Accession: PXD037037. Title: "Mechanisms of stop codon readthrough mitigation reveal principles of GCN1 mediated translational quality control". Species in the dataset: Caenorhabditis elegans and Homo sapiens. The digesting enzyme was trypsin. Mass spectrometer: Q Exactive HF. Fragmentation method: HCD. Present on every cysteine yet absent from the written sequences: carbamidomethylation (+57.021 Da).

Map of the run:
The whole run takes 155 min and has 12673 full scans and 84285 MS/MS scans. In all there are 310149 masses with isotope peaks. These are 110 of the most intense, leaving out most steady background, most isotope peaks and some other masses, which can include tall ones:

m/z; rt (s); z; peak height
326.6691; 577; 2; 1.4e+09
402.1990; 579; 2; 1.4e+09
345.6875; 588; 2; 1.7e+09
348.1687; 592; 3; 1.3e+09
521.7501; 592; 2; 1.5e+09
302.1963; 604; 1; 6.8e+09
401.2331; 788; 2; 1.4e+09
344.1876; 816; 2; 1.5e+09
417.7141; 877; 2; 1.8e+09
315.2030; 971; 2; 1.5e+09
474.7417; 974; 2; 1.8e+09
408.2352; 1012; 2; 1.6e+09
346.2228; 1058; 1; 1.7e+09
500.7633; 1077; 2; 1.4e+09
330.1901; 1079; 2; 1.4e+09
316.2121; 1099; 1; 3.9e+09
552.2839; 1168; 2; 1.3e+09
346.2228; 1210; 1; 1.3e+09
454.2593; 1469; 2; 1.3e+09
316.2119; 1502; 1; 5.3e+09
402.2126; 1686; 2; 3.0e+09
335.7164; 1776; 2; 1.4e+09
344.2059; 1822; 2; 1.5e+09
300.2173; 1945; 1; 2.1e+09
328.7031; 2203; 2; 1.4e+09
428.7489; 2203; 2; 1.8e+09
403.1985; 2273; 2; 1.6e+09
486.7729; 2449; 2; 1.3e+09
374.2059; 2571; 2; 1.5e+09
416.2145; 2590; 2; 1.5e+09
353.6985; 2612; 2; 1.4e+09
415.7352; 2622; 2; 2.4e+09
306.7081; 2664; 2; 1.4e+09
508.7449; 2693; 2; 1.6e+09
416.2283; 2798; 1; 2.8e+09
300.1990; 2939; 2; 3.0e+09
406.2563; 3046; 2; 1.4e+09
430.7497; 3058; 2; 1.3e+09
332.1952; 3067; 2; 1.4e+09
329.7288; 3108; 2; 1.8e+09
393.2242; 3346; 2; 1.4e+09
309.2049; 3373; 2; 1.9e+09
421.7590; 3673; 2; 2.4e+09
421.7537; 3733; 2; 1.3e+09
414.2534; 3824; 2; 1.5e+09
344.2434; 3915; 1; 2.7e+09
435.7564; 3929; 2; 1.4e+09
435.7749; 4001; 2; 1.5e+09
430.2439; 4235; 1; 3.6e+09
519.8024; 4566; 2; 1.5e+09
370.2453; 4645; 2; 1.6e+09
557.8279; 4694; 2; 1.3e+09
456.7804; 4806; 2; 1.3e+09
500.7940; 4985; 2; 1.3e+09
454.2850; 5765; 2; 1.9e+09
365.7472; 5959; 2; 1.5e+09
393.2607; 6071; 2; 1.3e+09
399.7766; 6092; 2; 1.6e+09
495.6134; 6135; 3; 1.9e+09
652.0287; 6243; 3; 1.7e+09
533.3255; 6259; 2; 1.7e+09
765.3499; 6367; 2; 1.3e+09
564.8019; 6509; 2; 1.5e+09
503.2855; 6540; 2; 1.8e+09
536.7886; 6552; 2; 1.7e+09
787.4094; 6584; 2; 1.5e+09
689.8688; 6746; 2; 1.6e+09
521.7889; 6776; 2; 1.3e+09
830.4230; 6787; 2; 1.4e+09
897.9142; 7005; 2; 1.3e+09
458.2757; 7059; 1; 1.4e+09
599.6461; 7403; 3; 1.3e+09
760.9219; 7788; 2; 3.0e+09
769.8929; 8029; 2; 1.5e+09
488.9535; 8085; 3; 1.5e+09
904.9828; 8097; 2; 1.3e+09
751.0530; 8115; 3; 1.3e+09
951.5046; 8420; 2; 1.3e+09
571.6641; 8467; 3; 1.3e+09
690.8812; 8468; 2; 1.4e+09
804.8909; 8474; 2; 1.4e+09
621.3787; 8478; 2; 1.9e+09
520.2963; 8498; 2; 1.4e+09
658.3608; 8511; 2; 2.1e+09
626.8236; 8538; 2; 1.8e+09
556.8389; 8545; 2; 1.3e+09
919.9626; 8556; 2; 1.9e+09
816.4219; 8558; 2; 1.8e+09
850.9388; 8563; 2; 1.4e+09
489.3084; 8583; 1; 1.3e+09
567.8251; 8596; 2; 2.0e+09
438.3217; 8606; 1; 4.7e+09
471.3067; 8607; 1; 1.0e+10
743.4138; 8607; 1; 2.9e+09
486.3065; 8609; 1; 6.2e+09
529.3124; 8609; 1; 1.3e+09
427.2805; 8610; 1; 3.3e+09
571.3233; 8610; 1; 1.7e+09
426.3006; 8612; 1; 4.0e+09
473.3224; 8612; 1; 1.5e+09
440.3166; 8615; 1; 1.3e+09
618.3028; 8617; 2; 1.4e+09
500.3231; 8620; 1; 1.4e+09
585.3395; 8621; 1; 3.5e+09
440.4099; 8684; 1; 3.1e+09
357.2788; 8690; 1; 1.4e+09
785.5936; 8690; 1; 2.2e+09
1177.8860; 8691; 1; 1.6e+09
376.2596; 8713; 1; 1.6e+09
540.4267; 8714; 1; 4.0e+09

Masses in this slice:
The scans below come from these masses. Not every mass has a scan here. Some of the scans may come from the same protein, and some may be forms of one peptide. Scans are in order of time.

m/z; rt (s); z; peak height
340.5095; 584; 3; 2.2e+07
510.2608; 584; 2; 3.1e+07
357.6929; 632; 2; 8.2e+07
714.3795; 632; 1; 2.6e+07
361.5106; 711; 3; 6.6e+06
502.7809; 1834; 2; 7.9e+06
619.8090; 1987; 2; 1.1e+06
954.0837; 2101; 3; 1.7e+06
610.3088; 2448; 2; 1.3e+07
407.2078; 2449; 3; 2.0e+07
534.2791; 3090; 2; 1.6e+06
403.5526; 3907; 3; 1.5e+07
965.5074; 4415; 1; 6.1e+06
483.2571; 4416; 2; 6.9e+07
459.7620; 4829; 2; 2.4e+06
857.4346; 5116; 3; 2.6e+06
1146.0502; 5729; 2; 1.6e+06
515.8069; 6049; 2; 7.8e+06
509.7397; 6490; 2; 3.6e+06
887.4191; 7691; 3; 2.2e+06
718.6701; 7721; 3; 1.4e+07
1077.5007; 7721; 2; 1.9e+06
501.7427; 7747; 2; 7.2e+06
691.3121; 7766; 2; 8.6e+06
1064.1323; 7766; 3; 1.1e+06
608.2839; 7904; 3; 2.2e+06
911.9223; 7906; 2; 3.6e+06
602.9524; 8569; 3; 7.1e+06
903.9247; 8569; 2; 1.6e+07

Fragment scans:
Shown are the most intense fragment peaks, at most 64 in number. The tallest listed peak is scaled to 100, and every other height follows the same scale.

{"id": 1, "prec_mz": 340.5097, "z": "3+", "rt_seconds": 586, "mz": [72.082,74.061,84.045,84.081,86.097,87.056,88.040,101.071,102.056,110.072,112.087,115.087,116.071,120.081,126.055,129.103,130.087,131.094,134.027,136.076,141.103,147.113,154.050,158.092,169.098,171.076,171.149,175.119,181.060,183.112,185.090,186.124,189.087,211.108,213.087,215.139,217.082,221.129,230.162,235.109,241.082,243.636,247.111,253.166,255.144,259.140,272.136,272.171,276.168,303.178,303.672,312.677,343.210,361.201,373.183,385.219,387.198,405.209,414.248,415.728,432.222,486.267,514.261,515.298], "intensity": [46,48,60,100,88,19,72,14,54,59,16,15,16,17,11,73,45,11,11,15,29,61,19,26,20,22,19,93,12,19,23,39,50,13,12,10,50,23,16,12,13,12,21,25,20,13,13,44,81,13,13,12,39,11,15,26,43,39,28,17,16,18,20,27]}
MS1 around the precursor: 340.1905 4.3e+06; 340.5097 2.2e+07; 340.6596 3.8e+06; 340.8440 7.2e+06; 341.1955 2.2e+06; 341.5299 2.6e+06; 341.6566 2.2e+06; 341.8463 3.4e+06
Top hit: LRDETETR
Match probability: 99%
Fragment assignments: 74.061 = Imm-T, 84.045 = Imm-E-H2O, 86.097 = Imm-L/I, 88.040 = Imm-D, 102.056 = Imm-E, 112.087 = Imm-R-NH3, 158.092 = y1-NH3, 175.119 = y1, 253.166 = b2-NH3, 259.140 = y2-NH3, 276.168 = y2, 385.219 = b3, 387.198 = y3-H2O, 405.209 = y3, 486.267 = a4, 514.261 = b4

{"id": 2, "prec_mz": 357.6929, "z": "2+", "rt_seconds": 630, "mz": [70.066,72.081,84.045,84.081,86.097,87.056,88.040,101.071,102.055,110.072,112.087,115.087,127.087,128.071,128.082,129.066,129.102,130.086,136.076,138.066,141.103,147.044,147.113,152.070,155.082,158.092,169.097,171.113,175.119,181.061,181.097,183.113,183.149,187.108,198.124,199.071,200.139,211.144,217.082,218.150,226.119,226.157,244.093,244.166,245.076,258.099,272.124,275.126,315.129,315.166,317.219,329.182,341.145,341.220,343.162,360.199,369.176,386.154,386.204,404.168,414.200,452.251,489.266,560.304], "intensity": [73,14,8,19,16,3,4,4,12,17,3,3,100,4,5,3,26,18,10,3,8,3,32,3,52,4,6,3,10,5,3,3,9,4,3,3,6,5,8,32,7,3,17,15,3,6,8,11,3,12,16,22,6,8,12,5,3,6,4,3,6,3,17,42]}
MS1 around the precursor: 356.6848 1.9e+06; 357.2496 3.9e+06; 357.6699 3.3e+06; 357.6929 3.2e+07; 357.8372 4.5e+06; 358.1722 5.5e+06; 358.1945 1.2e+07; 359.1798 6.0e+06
Top hit: GPAGDVAK
Match probability: 90%
Fragment assignments: 70.066 = Imm-P, 72.081 = Imm-V, 84.081 = Imm-K-NH3, 88.040 = Imm-D, 101.071 = int. AG-CO, 127.087 = a2, 129.066 = int. AG, 129.102 = y1-H2O, 130.086 = y1-NH3, 141.103 = int. PA-CO, 147.113 = y1, 155.082 = b2, 169.097 = int. PA, 171.113 = int. VA, 198.124 = a3, 200.139 = y2-H2O, 218.150 = y2, 226.119 = b3, 244.093 = int. AGD, 272.124 = int. GDV, 317.219 = y3, 329.182 = y7²⁺, 341.145 = int. PAGD, 343.162 = int. AGDV, 489.266 = y5, 560.304 = y6

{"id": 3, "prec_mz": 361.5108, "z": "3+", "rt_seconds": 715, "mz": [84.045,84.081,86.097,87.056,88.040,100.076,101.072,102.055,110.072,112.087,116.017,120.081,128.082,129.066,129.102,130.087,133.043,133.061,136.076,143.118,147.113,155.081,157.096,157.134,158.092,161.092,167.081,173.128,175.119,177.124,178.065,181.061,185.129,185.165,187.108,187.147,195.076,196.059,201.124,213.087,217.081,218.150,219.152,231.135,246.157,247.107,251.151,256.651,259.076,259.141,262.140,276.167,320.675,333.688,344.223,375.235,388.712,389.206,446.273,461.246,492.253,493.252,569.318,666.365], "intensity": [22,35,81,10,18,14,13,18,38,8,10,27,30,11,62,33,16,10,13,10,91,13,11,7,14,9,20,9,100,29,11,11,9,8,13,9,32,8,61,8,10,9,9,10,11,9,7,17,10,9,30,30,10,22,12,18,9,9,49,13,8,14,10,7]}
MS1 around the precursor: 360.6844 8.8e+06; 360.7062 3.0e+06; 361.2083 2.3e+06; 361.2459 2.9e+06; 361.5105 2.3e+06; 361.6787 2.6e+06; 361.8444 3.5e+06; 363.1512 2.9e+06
Top hit: CQQPGHISR
Match probability: 99%
Fragment assignments: 84.045 = Imm-Q-NH3, 86.097 = Imm-L/I, 101.072 = Imm-Q, 110.072 = Imm-H, 112.087 = Imm-R-NH3, 133.043 = a1, 158.092 = y1-NH3, 175.119 = y1, 256.651 = y4²⁺, 333.688 = y6²⁺, 375.235 = y3, 388.712 = y7-H2O²⁺, 389.206 = y7-NH3²⁺, 569.318 = y5, 666.365 = y6

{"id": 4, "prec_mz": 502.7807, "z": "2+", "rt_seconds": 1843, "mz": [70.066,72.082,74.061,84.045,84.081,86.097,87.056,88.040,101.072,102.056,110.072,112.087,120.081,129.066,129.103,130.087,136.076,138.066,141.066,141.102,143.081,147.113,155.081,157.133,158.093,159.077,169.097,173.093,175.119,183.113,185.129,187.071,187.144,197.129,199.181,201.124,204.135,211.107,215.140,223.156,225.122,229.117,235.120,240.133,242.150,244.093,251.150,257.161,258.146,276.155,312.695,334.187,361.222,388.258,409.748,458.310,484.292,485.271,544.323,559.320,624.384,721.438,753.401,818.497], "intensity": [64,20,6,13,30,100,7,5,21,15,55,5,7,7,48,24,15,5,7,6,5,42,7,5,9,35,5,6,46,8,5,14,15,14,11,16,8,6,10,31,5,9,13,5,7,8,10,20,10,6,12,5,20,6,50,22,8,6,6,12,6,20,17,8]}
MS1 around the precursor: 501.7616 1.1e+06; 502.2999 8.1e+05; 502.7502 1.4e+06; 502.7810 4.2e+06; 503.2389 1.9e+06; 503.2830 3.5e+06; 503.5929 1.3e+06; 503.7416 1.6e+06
Top hit: DAPPHVLQK
Match probability: 98%
Fragment assignments: 70.066 = Imm-P, 72.082 = Imm-V, 84.045 = Imm-Q-NH3, 84.081 = Imm-K-NH3, 86.097 = Imm-L/I, 88.040 = a1, 101.072 = Imm-Q, 110.072 = Imm-H, 129.103 = y1-H2O, 130.087 = y1-NH3, 141.102 = int. AP-CO, 147.113 = y1, 159.077 = a2, 169.097 = int. AP, 187.071 = b2, 235.120 = int. PH, 242.150 = int. LQ, 257.161 = y2-H2O, 258.146 = y2-NH3, 312.695 = y5²⁺, 334.187 = int. PHV, 361.222 = y6²⁺, 388.258 = y3, 409.748 = y7²⁺, 544.323 = int. PPHVL, 624.384 = y5, 721.438 = y6, 818.497 = y7

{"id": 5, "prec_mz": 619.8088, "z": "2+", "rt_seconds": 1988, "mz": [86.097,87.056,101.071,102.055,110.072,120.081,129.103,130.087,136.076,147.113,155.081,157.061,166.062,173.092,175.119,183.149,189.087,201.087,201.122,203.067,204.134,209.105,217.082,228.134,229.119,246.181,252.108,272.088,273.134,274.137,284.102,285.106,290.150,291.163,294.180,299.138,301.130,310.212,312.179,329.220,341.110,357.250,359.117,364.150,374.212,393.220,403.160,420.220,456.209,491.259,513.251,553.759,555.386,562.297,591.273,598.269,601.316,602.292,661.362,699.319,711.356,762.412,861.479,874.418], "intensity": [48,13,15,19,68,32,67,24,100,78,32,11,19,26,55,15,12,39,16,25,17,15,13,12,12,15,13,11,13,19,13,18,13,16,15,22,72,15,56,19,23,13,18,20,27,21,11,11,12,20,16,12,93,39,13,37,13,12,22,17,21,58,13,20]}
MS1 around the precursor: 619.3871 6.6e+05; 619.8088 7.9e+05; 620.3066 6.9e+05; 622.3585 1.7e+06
Top hit: SDSSVTVAASASR as its M+1 isotope
Match probability: 99%
Fragment assignments: 175.119 = y1, 203.067 = b2, 272.088 = b3-H2O, 359.117 = b4-H2O, 420.220 = y4, 491.259 = y5, 562.297 = y6, 661.362 = y7, 762.412 = y8, 861.479 = y9

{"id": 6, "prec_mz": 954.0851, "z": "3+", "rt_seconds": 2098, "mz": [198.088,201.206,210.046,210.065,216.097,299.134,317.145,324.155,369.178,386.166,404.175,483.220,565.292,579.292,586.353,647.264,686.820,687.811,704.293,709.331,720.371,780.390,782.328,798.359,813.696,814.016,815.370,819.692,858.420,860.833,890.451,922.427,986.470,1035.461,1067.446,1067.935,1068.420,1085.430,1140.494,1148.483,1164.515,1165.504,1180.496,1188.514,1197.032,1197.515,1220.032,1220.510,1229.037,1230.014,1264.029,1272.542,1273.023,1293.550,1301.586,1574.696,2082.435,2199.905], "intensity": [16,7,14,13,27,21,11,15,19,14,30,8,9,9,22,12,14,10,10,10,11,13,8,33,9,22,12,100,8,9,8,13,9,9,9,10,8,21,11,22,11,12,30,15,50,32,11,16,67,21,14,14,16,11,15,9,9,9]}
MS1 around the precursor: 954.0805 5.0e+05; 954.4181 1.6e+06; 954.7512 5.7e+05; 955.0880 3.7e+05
Top hit: TSQSPPESNQETSDAHNQSDAM(ox)NQLK
Match probability: 90%
Fragment assignments: 299.134 = b3-H2O, 317.145 = b3, 324.155 = int. PPE, 386.166 = b4-H2O, 404.175 = b4, 483.220 = b5-H2O, 686.820 = y12²⁺, 720.371 = y6, 922.427 = y8, 1035.461 = y19-CH4SO²⁺, 1067.446 = y19²⁺, 1164.515 = y10, 1180.496 = y21²⁺, 1197.032 = y22-CH4SO²⁺, 1220.032 = y22-H2O²⁺, 1220.510 = y22-NH3²⁺, 1229.037 = y22²⁺, 1264.029 = y23-NH3²⁺, 1272.542 = y23²⁺, 1301.586 = y11, 1574.696 = y14

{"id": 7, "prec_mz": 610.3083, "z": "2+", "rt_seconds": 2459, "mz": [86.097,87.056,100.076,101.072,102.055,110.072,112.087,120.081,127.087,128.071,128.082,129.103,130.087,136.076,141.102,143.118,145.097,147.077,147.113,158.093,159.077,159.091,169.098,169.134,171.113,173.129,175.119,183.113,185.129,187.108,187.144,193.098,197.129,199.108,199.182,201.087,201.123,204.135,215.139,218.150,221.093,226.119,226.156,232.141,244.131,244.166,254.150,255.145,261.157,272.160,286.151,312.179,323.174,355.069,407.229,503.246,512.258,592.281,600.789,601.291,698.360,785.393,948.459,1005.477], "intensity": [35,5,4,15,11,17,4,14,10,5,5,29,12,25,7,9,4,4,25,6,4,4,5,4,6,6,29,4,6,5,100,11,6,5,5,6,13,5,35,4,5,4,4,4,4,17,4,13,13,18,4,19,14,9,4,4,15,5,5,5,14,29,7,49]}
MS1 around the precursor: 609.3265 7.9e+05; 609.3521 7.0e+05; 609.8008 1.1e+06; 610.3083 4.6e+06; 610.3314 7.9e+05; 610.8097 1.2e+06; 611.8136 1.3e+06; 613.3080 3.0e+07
Top hit: TLGYSSVAEHR
Match probability: 99%
Fragment assignments: 86.097 = Imm-L/I, 102.055 = Imm-E, 110.072 = Imm-H, 112.087 = Imm-R-NH3, 136.076 = Imm-Y, 143.118 = int. LG-CO, 158.093 = y1-NH3, 169.098 = int. SV-H2O, 171.113 = int. LG, 175.119 = y1, 187.108 = int. SV, 187.144 = a2, 193.098 = int. GY-CO, 197.129 = b2-H2O, 201.087 = int. AE, 215.139 = b2, 221.093 = int. GY, 244.166 = a3, 254.150 = b3-H2O, 272.160 = b3, 312.179 = y2, 503.246 = y9²⁺, 512.258 = y4, 698.360 = y6, 785.393 = y7, 948.459 = y8, 1005.477 = y9

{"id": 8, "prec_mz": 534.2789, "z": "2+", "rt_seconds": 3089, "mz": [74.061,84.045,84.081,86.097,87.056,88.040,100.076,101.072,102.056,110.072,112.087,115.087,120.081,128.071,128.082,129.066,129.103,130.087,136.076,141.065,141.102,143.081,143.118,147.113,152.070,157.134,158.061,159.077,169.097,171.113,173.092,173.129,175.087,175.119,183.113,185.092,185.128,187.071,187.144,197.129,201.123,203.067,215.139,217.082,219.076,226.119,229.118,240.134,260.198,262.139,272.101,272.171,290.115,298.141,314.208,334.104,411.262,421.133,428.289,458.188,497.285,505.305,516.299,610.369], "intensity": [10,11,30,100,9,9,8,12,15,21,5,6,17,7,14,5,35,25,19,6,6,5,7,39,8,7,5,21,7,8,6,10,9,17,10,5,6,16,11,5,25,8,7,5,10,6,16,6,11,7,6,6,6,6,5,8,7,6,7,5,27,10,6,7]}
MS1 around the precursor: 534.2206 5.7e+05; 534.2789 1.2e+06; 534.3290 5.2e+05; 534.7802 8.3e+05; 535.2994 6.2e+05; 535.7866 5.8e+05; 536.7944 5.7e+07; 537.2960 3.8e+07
Top hit: LDNDIPQPR
Match probability: 98%
Fragment assignments: 84.045 = Imm-Q-NH3, 86.097 = Imm-L/I, 87.056 = Imm-N, 88.040 = Imm-D, 101.072 = Imm-Q, 112.087 = Imm-R-NH3, 175.119 = y1, 201.123 = a2, 229.118 = b2, 272.171 = y2, 458.188 = b4, 497.285 = y4, 610.369 = y5

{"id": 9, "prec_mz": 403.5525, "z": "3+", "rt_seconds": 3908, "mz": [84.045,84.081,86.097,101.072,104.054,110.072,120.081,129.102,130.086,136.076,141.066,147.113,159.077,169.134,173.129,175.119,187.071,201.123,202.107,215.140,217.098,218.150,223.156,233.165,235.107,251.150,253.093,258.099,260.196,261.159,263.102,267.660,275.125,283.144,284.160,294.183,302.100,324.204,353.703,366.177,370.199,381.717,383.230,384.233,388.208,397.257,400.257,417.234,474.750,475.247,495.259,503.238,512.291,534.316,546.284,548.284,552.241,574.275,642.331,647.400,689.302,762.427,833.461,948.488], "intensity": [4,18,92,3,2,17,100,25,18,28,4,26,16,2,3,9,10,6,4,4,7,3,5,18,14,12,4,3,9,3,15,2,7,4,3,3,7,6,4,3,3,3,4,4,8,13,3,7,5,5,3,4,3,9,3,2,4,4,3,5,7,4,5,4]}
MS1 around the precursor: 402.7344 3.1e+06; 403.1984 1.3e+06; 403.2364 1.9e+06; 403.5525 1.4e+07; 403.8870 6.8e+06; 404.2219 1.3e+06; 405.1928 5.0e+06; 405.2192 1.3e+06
Top hit: LFDADLHHIK
Match probability: 99%
Fragment assignments: 84.081 = Imm-K-NH3, 86.097 = Imm-L/I, 110.072 = Imm-H, 120.081 = Imm-F, 129.102 = y1-H2O, 130.086 = y1-NH3, 147.113 = y1, 159.077 = int. DA-CO, 187.071 = int. DA, 223.156 = int. LH-CO, 233.165 = a2, 235.107 = int. FD-CO, 251.150 = int. LH, 260.196 = y2, 261.159 = b2, 263.102 = int. FD, 267.660 = y4²⁺, 275.125 = int. HH, 302.100 = int. DAD, 324.204 = y5²⁺, 366.177 = int. DLH, 381.717 = y6²⁺, 388.208 = int. LHH, 397.257 = y3, 417.234 = y7²⁺, 474.750 = y8²⁺, 503.238 = int. DLHH, 534.316 = y4, 548.284 = y9²⁺, 647.400 = y5, 762.427 = y6, 833.461 = y7, 948.488 = y8

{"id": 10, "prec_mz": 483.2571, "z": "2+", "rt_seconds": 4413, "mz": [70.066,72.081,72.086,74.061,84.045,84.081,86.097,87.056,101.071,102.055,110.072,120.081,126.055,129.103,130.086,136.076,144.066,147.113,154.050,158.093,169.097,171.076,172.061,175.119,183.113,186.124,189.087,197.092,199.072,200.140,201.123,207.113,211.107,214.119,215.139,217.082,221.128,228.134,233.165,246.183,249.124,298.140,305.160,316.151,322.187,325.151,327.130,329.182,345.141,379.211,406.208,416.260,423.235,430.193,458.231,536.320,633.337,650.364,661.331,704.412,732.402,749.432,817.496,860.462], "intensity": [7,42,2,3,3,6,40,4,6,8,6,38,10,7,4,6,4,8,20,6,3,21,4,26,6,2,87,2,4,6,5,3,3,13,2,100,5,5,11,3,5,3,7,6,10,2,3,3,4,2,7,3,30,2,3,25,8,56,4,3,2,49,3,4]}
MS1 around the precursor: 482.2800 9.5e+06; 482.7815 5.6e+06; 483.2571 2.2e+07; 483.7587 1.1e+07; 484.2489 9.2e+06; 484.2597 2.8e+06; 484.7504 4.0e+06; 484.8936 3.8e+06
Top hit: SEVNITFR
Match probability: 99%
Fragment assignments: 72.081 = Imm-V, 74.061 = Imm-T, 84.045 = Imm-E-H2O, 86.097 = Imm-L/I, 87.056 = Imm-N, 102.055 = Imm-E, 120.081 = Imm-F, 158.093 = y1-NH3, 175.119 = y1, 186.124 = int. VN-CO, 189.087 = a2, 199.072 = b2-H2O, 200.140 = int. NI-CO, 214.119 = int. VN, 215.139 = int. IT, 217.082 = b2, 221.128 = int. TF-CO, 228.134 = int. NI, 249.124 = int. TF, 298.140 = b3-H2O, 305.160 = y2-NH3, 316.151 = b3, 322.187 = y2, 329.182 = int. NIT, 406.208 = y3-NH3, 423.235 = y3, 430.193 = b4, 536.320 = y4, 633.337 = y5-NH3, 650.364 = y5, 732.402 = y6-NH3, 749.432 = y6, 860.462 = y7-H2O

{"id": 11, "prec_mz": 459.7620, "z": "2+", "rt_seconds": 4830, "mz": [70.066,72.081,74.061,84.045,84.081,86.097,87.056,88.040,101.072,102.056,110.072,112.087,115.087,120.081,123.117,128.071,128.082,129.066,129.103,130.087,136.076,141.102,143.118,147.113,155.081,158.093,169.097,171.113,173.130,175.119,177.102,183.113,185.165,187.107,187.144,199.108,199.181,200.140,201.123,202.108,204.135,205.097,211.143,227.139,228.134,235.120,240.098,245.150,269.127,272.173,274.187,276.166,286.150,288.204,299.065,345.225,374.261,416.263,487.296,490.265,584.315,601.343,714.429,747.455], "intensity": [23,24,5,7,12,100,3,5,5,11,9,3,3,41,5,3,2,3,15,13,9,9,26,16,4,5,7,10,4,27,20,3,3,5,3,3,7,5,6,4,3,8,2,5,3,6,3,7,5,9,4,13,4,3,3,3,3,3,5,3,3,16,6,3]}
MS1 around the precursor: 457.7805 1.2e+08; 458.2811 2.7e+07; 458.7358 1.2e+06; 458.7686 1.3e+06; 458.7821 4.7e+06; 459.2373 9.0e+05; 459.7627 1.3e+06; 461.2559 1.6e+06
Top hit: GFINALQR
Match probability: 99%
Fragment assignments: 84.045 = Imm-Q-NH3, 86.097 = Imm-L/I, 87.056 = Imm-N, 101.072 = Imm-Q, 112.087 = Imm-R-NH3, 120.081 = Imm-F, 158.093 = y1-NH3, 175.119 = y1, 177.102 = a2, 200.140 = int. IN-CO, 205.097 = b2, 228.134 = int. IN, 286.150 = y2-NH3, 416.263 = y3, 487.296 = y4, 584.315 = y5-NH3, 601.343 = y5, 714.429 = y6

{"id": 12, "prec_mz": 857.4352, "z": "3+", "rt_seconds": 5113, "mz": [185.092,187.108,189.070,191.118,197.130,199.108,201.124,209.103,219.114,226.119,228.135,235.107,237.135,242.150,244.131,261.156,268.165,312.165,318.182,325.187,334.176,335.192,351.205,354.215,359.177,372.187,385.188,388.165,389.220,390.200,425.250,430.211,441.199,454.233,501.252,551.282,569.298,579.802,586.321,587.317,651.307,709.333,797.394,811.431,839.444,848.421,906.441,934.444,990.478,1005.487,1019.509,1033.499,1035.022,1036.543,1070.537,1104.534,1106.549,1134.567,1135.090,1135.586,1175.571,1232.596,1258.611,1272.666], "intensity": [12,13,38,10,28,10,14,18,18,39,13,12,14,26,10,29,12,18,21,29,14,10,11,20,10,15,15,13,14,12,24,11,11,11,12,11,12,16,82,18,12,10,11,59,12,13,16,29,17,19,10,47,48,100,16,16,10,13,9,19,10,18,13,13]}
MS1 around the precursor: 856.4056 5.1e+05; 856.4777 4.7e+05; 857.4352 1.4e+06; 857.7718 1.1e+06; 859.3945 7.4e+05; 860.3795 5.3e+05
Top hit: GMLGAAPVQESQQHVPQPQPVENK as its M+1 isotope
Match probability: 90%
Fragment assignments: 189.070 = b2, 242.150 = int. LGA, 244.131 = y2-NH3, 261.156 = y2, 268.165 = int. APV, 325.187 = int. PVQ, 359.177 = b4, 372.187 = y3-H2O, 390.200 = y3, 430.211 = b5, 454.233 = int. PVQE, 501.252 = b6, 551.282 = int. PQPVE, 569.298 = y5-NH3, 586.321 = y5, 709.333 = b14-NH3²⁺, 811.431 = y7, 1019.509 = y9-NH3, 1035.022 = y18²⁺, 1036.543 = y9, 1070.537 = y19²⁺, 1134.567 = y21²⁺, 1272.666 = y11

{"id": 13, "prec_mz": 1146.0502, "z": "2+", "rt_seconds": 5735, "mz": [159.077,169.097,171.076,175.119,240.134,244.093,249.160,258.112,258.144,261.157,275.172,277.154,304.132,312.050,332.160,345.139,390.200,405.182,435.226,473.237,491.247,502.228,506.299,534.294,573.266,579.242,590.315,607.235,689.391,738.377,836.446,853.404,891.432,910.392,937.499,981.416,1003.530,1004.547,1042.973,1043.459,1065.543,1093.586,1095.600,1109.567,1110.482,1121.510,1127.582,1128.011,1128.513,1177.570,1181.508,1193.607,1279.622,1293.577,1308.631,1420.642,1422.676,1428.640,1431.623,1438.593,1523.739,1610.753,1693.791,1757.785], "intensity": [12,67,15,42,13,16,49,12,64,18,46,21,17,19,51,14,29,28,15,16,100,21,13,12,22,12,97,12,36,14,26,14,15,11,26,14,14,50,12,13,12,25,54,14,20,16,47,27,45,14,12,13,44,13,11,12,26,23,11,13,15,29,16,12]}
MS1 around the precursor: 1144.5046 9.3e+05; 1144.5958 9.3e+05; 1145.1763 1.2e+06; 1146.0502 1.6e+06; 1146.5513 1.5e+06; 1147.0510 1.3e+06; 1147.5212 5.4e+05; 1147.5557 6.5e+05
Top hit: YITGVM(ox)STNDQQTFVVTDQK
Match probability: 99%
Fragment assignments: 159.077 = int. TG, 244.093 = int. DQ, 249.160 = a2, 258.144 = y2-NH3, 275.172 = y2, 277.154 = b2, 304.132 = int. GVM(ox), 345.139 = int. TDQ, 390.200 = y3, 405.182 = int. TGVM(ox), 435.226 = b4, 473.237 = y4-H2O, 491.247 = y4, 506.299 = a5, 534.294 = b5, 590.315 = y5, 689.391 = y6, 836.446 = y7, 937.499 = y8, 1065.543 = y9, 1193.607 = y10, 1308.631 = y11, 1422.676 = y12, 1438.593 = b13-NH3, 1523.739 = y13, 1610.753 = y14, 1757.785 = y15

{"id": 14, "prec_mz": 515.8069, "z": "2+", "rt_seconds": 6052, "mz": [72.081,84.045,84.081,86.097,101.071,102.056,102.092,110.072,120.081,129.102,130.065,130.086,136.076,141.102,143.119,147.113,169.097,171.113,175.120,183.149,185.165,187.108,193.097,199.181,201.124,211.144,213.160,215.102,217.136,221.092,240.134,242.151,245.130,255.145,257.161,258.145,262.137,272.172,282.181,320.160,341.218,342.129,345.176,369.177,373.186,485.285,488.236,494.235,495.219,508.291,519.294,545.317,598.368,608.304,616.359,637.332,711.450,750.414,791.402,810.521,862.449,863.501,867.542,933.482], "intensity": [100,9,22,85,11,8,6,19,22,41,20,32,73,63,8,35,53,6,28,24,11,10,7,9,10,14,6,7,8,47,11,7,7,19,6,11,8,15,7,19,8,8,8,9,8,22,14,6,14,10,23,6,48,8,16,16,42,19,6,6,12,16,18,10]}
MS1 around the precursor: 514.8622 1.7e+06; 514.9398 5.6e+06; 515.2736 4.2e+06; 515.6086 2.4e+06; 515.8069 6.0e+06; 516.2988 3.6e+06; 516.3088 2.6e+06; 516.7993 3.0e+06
Top hit: YGVIINVPR
Match probability: 99%
Fragment assignments: 72.081 = Imm-V, 86.097 = Imm-L/I, 136.076 = Imm-Y, 175.120 = y1, 185.165 = int. VI-CO, 193.097 = a2, 213.160 = int. VI, 221.092 = b2, 255.145 = y2-NH3, 272.172 = y2, 320.160 = b3, 341.218 = int. IIN, 485.285 = y4, 598.368 = y5, 711.450 = y6, 810.521 = y7, 867.542 = y8

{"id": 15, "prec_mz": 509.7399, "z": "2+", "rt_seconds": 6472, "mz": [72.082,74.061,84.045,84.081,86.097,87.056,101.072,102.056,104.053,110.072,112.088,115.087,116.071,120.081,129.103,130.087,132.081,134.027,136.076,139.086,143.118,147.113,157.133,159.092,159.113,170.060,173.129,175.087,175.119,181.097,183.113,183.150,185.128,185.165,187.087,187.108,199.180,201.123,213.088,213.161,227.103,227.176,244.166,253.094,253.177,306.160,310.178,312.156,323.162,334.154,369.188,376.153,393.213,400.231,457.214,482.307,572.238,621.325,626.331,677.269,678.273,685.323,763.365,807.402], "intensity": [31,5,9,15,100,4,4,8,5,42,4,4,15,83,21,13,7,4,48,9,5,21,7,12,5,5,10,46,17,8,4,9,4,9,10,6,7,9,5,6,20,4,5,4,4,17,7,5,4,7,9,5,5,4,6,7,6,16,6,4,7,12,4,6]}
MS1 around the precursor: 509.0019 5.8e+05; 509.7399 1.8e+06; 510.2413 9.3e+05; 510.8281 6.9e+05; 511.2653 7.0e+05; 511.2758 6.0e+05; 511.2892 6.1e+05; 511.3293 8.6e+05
Top hit: FWLDM(ox)YK
Match probability: 99%
Fragment assignments: 84.081 = Imm-K-NH3, 86.097 = Imm-L/I, 104.053 = Imm-M, 120.081 = Imm-F, 129.103 = y1-H2O, 130.087 = y1-NH3, 136.076 = Imm-Y, 147.113 = y1, 159.092 = Imm-W, 306.160 = a2, 310.178 = y2, 334.154 = b2, 376.153 = int. LDM(ox), 393.213 = y3-CH4SO, 457.214 = y3, 572.238 = y4, 621.325 = y5-CH4SO, 685.323 = y5, 807.402 = y6-CH4SO

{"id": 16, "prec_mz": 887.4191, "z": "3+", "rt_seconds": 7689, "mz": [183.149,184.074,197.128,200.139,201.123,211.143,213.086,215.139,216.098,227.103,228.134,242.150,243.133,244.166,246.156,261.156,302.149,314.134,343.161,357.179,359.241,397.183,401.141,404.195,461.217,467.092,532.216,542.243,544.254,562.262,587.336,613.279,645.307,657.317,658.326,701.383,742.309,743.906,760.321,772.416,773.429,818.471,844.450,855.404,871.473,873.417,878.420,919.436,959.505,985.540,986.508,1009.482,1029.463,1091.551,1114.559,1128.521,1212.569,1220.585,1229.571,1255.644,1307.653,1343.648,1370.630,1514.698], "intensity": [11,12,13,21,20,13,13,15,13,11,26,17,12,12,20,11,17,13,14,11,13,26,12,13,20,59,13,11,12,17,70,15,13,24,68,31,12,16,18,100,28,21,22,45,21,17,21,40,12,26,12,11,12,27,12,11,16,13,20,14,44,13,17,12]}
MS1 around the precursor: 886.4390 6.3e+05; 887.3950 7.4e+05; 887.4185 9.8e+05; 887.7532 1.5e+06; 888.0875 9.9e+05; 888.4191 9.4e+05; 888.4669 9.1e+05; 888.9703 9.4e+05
Top hit: SPELDAM(ox)LSSVGGGNDENVANPMLAR
Match probability: 99%
Fragment assignments: 246.156 = y2, 314.134 = b3, 343.161 = int. ENV, 359.241 = y3, 542.243 = b5, 587.336 = y5, 613.279 = b6, 701.383 = y6, 742.309 = b7-H2O, 760.321 = b7, 772.416 = y7, 855.404 = b8-H2O, 871.473 = y8, 873.417 = b8, 985.540 = y9, 1029.463 = b10-H2O, 1114.559 = y10, 1128.521 = b11-H2O, 1212.569 = y11-NH3, 1229.571 = y11, 1343.648 = y12, 1514.698 = y15

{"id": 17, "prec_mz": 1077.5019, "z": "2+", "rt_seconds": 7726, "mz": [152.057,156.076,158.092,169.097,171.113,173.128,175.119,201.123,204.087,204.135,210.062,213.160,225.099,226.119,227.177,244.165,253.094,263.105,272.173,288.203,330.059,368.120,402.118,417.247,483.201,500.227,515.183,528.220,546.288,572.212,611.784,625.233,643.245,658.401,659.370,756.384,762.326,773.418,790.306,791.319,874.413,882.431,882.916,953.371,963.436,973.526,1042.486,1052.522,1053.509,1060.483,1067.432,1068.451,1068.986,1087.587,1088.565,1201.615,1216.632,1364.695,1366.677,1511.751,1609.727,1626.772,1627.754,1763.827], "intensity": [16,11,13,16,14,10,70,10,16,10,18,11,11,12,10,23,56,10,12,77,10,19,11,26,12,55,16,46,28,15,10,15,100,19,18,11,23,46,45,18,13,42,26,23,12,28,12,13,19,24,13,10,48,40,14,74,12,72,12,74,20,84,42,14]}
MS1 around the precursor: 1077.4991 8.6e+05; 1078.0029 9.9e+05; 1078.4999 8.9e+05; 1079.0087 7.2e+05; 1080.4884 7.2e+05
Top hit: AGFDHDFYNNSINIEELR
Match probability: 99%
Fragment assignments: 158.092 = y1-NH3, 173.128 = int. SI-CO, 175.119 = y1, 201.123 = int. SI, 225.099 = int. DH-CO, 253.094 = int. DH, 263.105 = int. FD, 288.203 = y2, 368.120 = int. DHD, 417.247 = y3, 500.227 = a5, 528.220 = b5, 546.288 = y4, 625.233 = b6-H2O, 643.245 = b6, 659.370 = y5, 756.384 = y12²⁺, 762.326 = a7, 773.418 = y6, 790.306 = b7, 882.431 = y14²⁺, 953.371 = b8, 973.526 = y8, 1067.432 = b9, 1068.986 = precursor-NH3²⁺, 1087.587 = y9, 1201.615 = y10, 1364.695 = y11, 1511.751 = y12, 1609.727 = y13-NH3, 1626.772 = y13, 1763.827 = y14

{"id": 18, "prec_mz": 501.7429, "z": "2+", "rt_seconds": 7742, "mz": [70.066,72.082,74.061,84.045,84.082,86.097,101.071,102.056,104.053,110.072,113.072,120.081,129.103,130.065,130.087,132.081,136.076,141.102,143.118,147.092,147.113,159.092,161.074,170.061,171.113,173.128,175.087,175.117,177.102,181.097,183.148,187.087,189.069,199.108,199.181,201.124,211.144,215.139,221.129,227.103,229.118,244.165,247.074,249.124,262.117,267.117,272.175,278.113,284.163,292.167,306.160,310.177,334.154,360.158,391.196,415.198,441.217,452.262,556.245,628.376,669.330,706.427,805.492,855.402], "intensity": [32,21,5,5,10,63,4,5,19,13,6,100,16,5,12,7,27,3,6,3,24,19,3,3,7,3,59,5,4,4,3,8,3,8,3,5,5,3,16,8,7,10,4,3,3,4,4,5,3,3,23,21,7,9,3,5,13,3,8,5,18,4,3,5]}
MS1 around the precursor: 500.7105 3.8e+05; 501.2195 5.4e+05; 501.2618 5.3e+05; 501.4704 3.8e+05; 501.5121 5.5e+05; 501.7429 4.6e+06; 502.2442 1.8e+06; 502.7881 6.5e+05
Against scan 15, this peptide measures about 15.99 Da lighter. The peaks in common include that scan's b2, y1 and y2. Moved by the same mass: that scan's y3 to 441.217, y4 to 556.245, y5 to 669.330.
Top hit: FWLDMYK
Match probability: 99%
Fragment assignments: 84.082 = Imm-K-NH3, 86.097 = Imm-L/I, 104.053 = Imm-M, 120.081 = Imm-F, 129.103 = y1-H2O, 130.087 = y1-NH3, 136.076 = Imm-Y, 147.113 = y1, 159.092 = Imm-W, 201.124 = int. LD-CO, 229.118 = int. LD, 247.074 = int. DM, 292.167 = y2-H2O, 306.160 = a2, 310.177 = y2, 334.154 = b2, 360.158 = int. LDM, 415.198 = int. WLD, 441.217 = y3, 556.245 = y4, 669.330 = y5, 855.402 = y6

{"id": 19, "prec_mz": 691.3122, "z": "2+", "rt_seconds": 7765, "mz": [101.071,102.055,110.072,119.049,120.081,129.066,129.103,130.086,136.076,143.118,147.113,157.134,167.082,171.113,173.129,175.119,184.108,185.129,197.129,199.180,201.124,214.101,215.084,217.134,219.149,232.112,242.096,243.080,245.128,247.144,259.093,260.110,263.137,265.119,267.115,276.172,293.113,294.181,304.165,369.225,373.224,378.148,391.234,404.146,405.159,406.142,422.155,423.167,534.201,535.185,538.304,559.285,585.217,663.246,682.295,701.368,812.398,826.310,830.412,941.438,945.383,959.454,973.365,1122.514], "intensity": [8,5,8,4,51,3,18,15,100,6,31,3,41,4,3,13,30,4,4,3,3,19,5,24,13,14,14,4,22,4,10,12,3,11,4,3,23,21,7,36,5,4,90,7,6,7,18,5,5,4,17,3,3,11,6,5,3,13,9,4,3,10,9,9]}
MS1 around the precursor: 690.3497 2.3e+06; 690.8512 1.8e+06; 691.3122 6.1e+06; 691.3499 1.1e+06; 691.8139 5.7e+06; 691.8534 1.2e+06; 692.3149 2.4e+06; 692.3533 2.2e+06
Top hit: QMYEEYFPFK
Match probability: 99%
Fragment assignments: 101.071 = a1, 102.055 = Imm-E, 120.081 = Imm-F, 129.103 = y1-H2O, 130.086 = y1-NH3, 136.076 = Imm-Y, 147.113 = y1, 217.134 = int. FP-CO, 232.112 = a2, 242.096 = b2-H2O, 243.080 = b2-NH3, 245.128 = int. FP, 259.093 = int. EE, 260.110 = b2, 265.119 = int. YE-CO, 276.172 = y2-H2O, 293.113 = int. YE, 294.181 = y2, 373.224 = y3-H2O, 391.234 = y3, 404.146 = int. YEE-H2O, 405.159 = b3-H2O, 406.142 = b3-NH3, 422.155 = int. YEE, 423.167 = b3, 534.201 = b4-H2O, 535.185 = b4-NH3, 538.304 = y4, 585.217 = int. YEEY, 663.246 = b5-H2O, 701.368 = y5, 812.398 = y6-H2O, 826.310 = b6-H2O, 830.412 = y6, 941.438 = y7-H2O, 959.454 = y7, 1122.514 = y8

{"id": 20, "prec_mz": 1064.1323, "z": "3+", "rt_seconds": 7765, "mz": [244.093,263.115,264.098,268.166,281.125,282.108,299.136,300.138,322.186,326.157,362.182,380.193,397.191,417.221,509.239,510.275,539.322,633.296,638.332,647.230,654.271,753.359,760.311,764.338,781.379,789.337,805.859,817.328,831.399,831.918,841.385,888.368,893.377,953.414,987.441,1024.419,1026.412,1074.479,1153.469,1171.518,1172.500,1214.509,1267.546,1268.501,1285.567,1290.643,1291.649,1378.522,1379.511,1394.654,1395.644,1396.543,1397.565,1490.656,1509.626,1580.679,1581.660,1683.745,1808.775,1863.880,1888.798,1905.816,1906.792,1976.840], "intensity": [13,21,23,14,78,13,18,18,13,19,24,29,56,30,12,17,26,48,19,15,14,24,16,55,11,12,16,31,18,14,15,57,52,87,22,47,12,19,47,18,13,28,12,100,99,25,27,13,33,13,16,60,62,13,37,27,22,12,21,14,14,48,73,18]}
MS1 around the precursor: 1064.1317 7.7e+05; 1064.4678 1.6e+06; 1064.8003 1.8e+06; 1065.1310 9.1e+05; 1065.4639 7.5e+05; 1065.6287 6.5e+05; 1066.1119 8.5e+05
Top hit: NPSVGAICDHYAPPMAIQDEMEMSENQR
Match probability: 99%
Fragment assignments: 244.093 = int. QD, 281.125 = b3-H2O, 282.108 = b3-NH3, 299.136 = b3, 300.138 = int. PMA, 326.157 = int. PPM, 380.193 = b4-H2O, 397.191 = int. APPM, 417.221 = y3, 509.239 = b6-NH3, 510.275 = int. PPMAI, 633.296 = y5, 638.332 = int. PPMAIQ, 764.338 = y6, 781.379 = b8-H2O, 805.859 = b15²⁺, 841.385 = b16²⁺, 893.377 = y7, 953.414 = y16²⁺, 1024.419 = y8, 1153.469 = y9, 1214.509 = b11, 1267.546 = b12-H2O, 1268.501 = y10, 1285.567 = b12, 1378.522 = y11-H2O, 1379.511 = y11-NH3, 1396.543 = y11, 1509.626 = y12, 1580.679 = y13, 1808.775 = y15, 1888.798 = y16-NH3, 1905.816 = y16, 1976.840 = y17

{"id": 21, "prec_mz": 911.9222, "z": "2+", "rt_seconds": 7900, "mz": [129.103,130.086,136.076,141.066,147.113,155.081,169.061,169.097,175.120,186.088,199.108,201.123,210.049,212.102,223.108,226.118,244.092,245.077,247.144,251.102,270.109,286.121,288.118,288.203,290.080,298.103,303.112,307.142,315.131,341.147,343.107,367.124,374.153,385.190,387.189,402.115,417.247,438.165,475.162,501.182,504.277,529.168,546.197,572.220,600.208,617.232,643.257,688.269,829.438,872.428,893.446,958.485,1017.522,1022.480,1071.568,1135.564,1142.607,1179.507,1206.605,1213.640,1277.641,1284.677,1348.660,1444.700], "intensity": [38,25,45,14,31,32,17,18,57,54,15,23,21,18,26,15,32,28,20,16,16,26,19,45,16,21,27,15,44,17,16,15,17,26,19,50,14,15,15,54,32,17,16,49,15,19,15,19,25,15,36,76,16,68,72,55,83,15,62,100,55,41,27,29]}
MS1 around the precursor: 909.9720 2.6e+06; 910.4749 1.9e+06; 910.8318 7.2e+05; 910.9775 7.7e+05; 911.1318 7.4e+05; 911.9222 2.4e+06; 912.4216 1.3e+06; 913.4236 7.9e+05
Top hit: ANECAAAIEEM(ox)ISELR
Match probability: 99%
Fragment assignments: 169.061 = b2-NH3, 175.120 = y1, 186.088 = b2, 288.203 = y2, 298.103 = b3-NH3, 303.112 = int. CAA, 315.131 = b3, 417.247 = y3, 475.162 = b4, 504.277 = y4, 529.168 = b5-NH3, 546.197 = b5, 600.208 = b6-NH3, 617.232 = b6, 688.269 = b7, 829.438 = y7-CH4SO, 893.446 = y7, 958.485 = y8-CH4SO, 1022.480 = y8, 1071.568 = y9-CH4SO, 1135.564 = y9, 1142.607 = y10-CH4SO, 1206.605 = y10, 1213.640 = y11-CH4SO, 1277.641 = y11, 1284.677 = y12-CH4SO, 1348.660 = y12

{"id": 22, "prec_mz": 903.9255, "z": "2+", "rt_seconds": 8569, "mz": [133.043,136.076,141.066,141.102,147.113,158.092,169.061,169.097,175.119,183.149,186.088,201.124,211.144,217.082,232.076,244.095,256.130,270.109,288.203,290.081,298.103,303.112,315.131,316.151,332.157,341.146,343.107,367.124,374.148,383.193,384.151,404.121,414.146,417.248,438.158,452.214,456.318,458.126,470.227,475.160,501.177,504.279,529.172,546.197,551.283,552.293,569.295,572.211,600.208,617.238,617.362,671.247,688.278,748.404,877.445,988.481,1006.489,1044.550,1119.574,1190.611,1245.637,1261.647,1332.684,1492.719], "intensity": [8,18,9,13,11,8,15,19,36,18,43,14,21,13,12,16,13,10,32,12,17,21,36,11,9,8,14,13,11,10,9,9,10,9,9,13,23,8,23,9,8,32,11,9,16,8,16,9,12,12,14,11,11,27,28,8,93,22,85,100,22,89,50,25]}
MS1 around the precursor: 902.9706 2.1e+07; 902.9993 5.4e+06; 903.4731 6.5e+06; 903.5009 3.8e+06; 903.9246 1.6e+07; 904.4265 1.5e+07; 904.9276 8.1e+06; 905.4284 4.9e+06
Against scan 21, this peptide measures about 15.99 Da lighter. Recurring here: that scan's b4, b5, b6, b7, y1, y2, y3 and y4. Moved by the same mass: that scan's y7 to 877.445, y8 to 1006.489, y9 to 1119.574, y10 to 1190.611, y11 to 1261.647.
Top hit: ANECAAAIEEMISELR
Match probability: 99%
Fragment assignments: 133.043 = Imm-C(cam), 158.092 = a2, 169.061 = b2-NH3, 175.119 = y1, 186.088 = b2, 201.124 = int. IS, 217.082 = int. SE, 232.076 = int. CA, 244.095 = int. NE, 288.203 = y2, 290.081 = int. EC, 298.103 = b3-NH3, 303.112 = int. CAA, 315.131 = b3, 374.148 = int. CAAA, 404.121 = int. NEC, 417.248 = y3, 475.160 = b4, 504.279 = y4, 529.172 = b5-NH3, 546.197 = b5, 551.283 = y9-H2O²⁺, 600.208 = b6-NH3, 617.238 = b6, 617.362 = y5, 671.247 = b7-NH3, 688.278 = b7, 748.404 = y6, 877.445 = y7, 988.481 = y8-H2O, 1006.489 = y8, 1119.574 = y9, 1190.611 = y10, 1261.647 = y11, 1332.684 = y12, 1492.719 = y13

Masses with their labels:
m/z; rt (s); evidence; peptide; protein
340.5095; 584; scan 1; LRDETETR; vgln-1
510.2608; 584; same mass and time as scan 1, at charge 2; LRDETETR; vgln-1
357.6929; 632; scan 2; GPAGDVAK; vgln-1
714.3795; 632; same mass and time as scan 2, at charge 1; GPAGDVAK; vgln-1
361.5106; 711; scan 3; CQQPGHISR; CCHC-type domain-containing protein (Q966I7)
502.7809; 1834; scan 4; DAPPHVLQK; eelo-2
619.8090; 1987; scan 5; SDSSVTVAASASR as its M+1 isotope; sec-16A.1
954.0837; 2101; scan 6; TSQSPPESNQETSDAHNQSDAM(ox)NQLK; ifet-1
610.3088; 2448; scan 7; TLGYSSVAEHR; eelo-2
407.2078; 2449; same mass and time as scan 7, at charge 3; TLGYSSVAEHR; eelo-2
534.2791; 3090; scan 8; LDNDIPQPR; sec-16A.1
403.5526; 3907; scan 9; LFDADLHHIK; eelo-2
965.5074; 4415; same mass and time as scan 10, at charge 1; SEVNITFR; vgln-1
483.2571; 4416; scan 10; SEVNITFR; vgln-1
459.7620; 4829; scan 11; GFINALQR; eelo-2
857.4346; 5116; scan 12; GMLGAAPVQESQQHVPQPQPVENK as its M+1 isotope; sec-16A.1
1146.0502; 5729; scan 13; YITGVM(ox)STNDQQTFVVTDQK; eelo-2
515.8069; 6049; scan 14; YGVIINVPR; vgln-1
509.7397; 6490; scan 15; FWLDM(ox)YK; eelo-2
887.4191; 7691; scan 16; SPELDAM(ox)LSSVGGGNDENVANPMLAR; ifet-1
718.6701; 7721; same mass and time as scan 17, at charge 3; AGFDHDFYNNSINIEELR; eelo-2
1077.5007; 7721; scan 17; AGFDHDFYNNSINIEELR; eelo-2
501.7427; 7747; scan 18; FWLDMYK; eelo-2
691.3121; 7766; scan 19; QMYEEYFPFK; eelo-2
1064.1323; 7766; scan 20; NPSVGAICDHYAPPMAIQDEMEMSENQR; eelo-2
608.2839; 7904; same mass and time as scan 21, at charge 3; ANECAAAIEEM(ox)ISELR; vgln-1
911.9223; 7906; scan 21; ANECAAAIEEM(ox)ISELR; vgln-1
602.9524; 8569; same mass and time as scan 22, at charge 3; ANECAAAIEEMISELR; vgln-1
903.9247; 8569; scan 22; ANECAAAIEEMISELR; vgln-1

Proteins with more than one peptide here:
- Scans 1, 2, 10, 14, 21 and 22: 5 peptides of K Homology domain-containing protein (vgln-1, Q17832). These scans cover residues 59-66, 590-597, 687-694, 1036-1044 and 1060-1075 of its 1220 residues.
- Scans 4, 7, 9, 11, 13, 15, 17, 18, 19 and 20: 9 peptides of Peptidase M3A/M3B catalytic domain-containing protein (eelo-2, O62512). These scans cover residues 158-167, 242-261, 265-273, 319-336, 345-355, 369-376, 650-666 and 744-771 of its 772 residues.
- Scans 5, 8 and 12: 3 peptides of Protein transport protein sec-16A.1 (sec-16A.1, P34643). These scans cover residues 58-66, 809-832 and 894-906 of its 1232 residues.
- Scans 6 and 16: 2 peptides of Translational repressor ifet-1 (ifet-1, Q20898). These scans cover residues 331-356 and 575-600 of its 761 residues.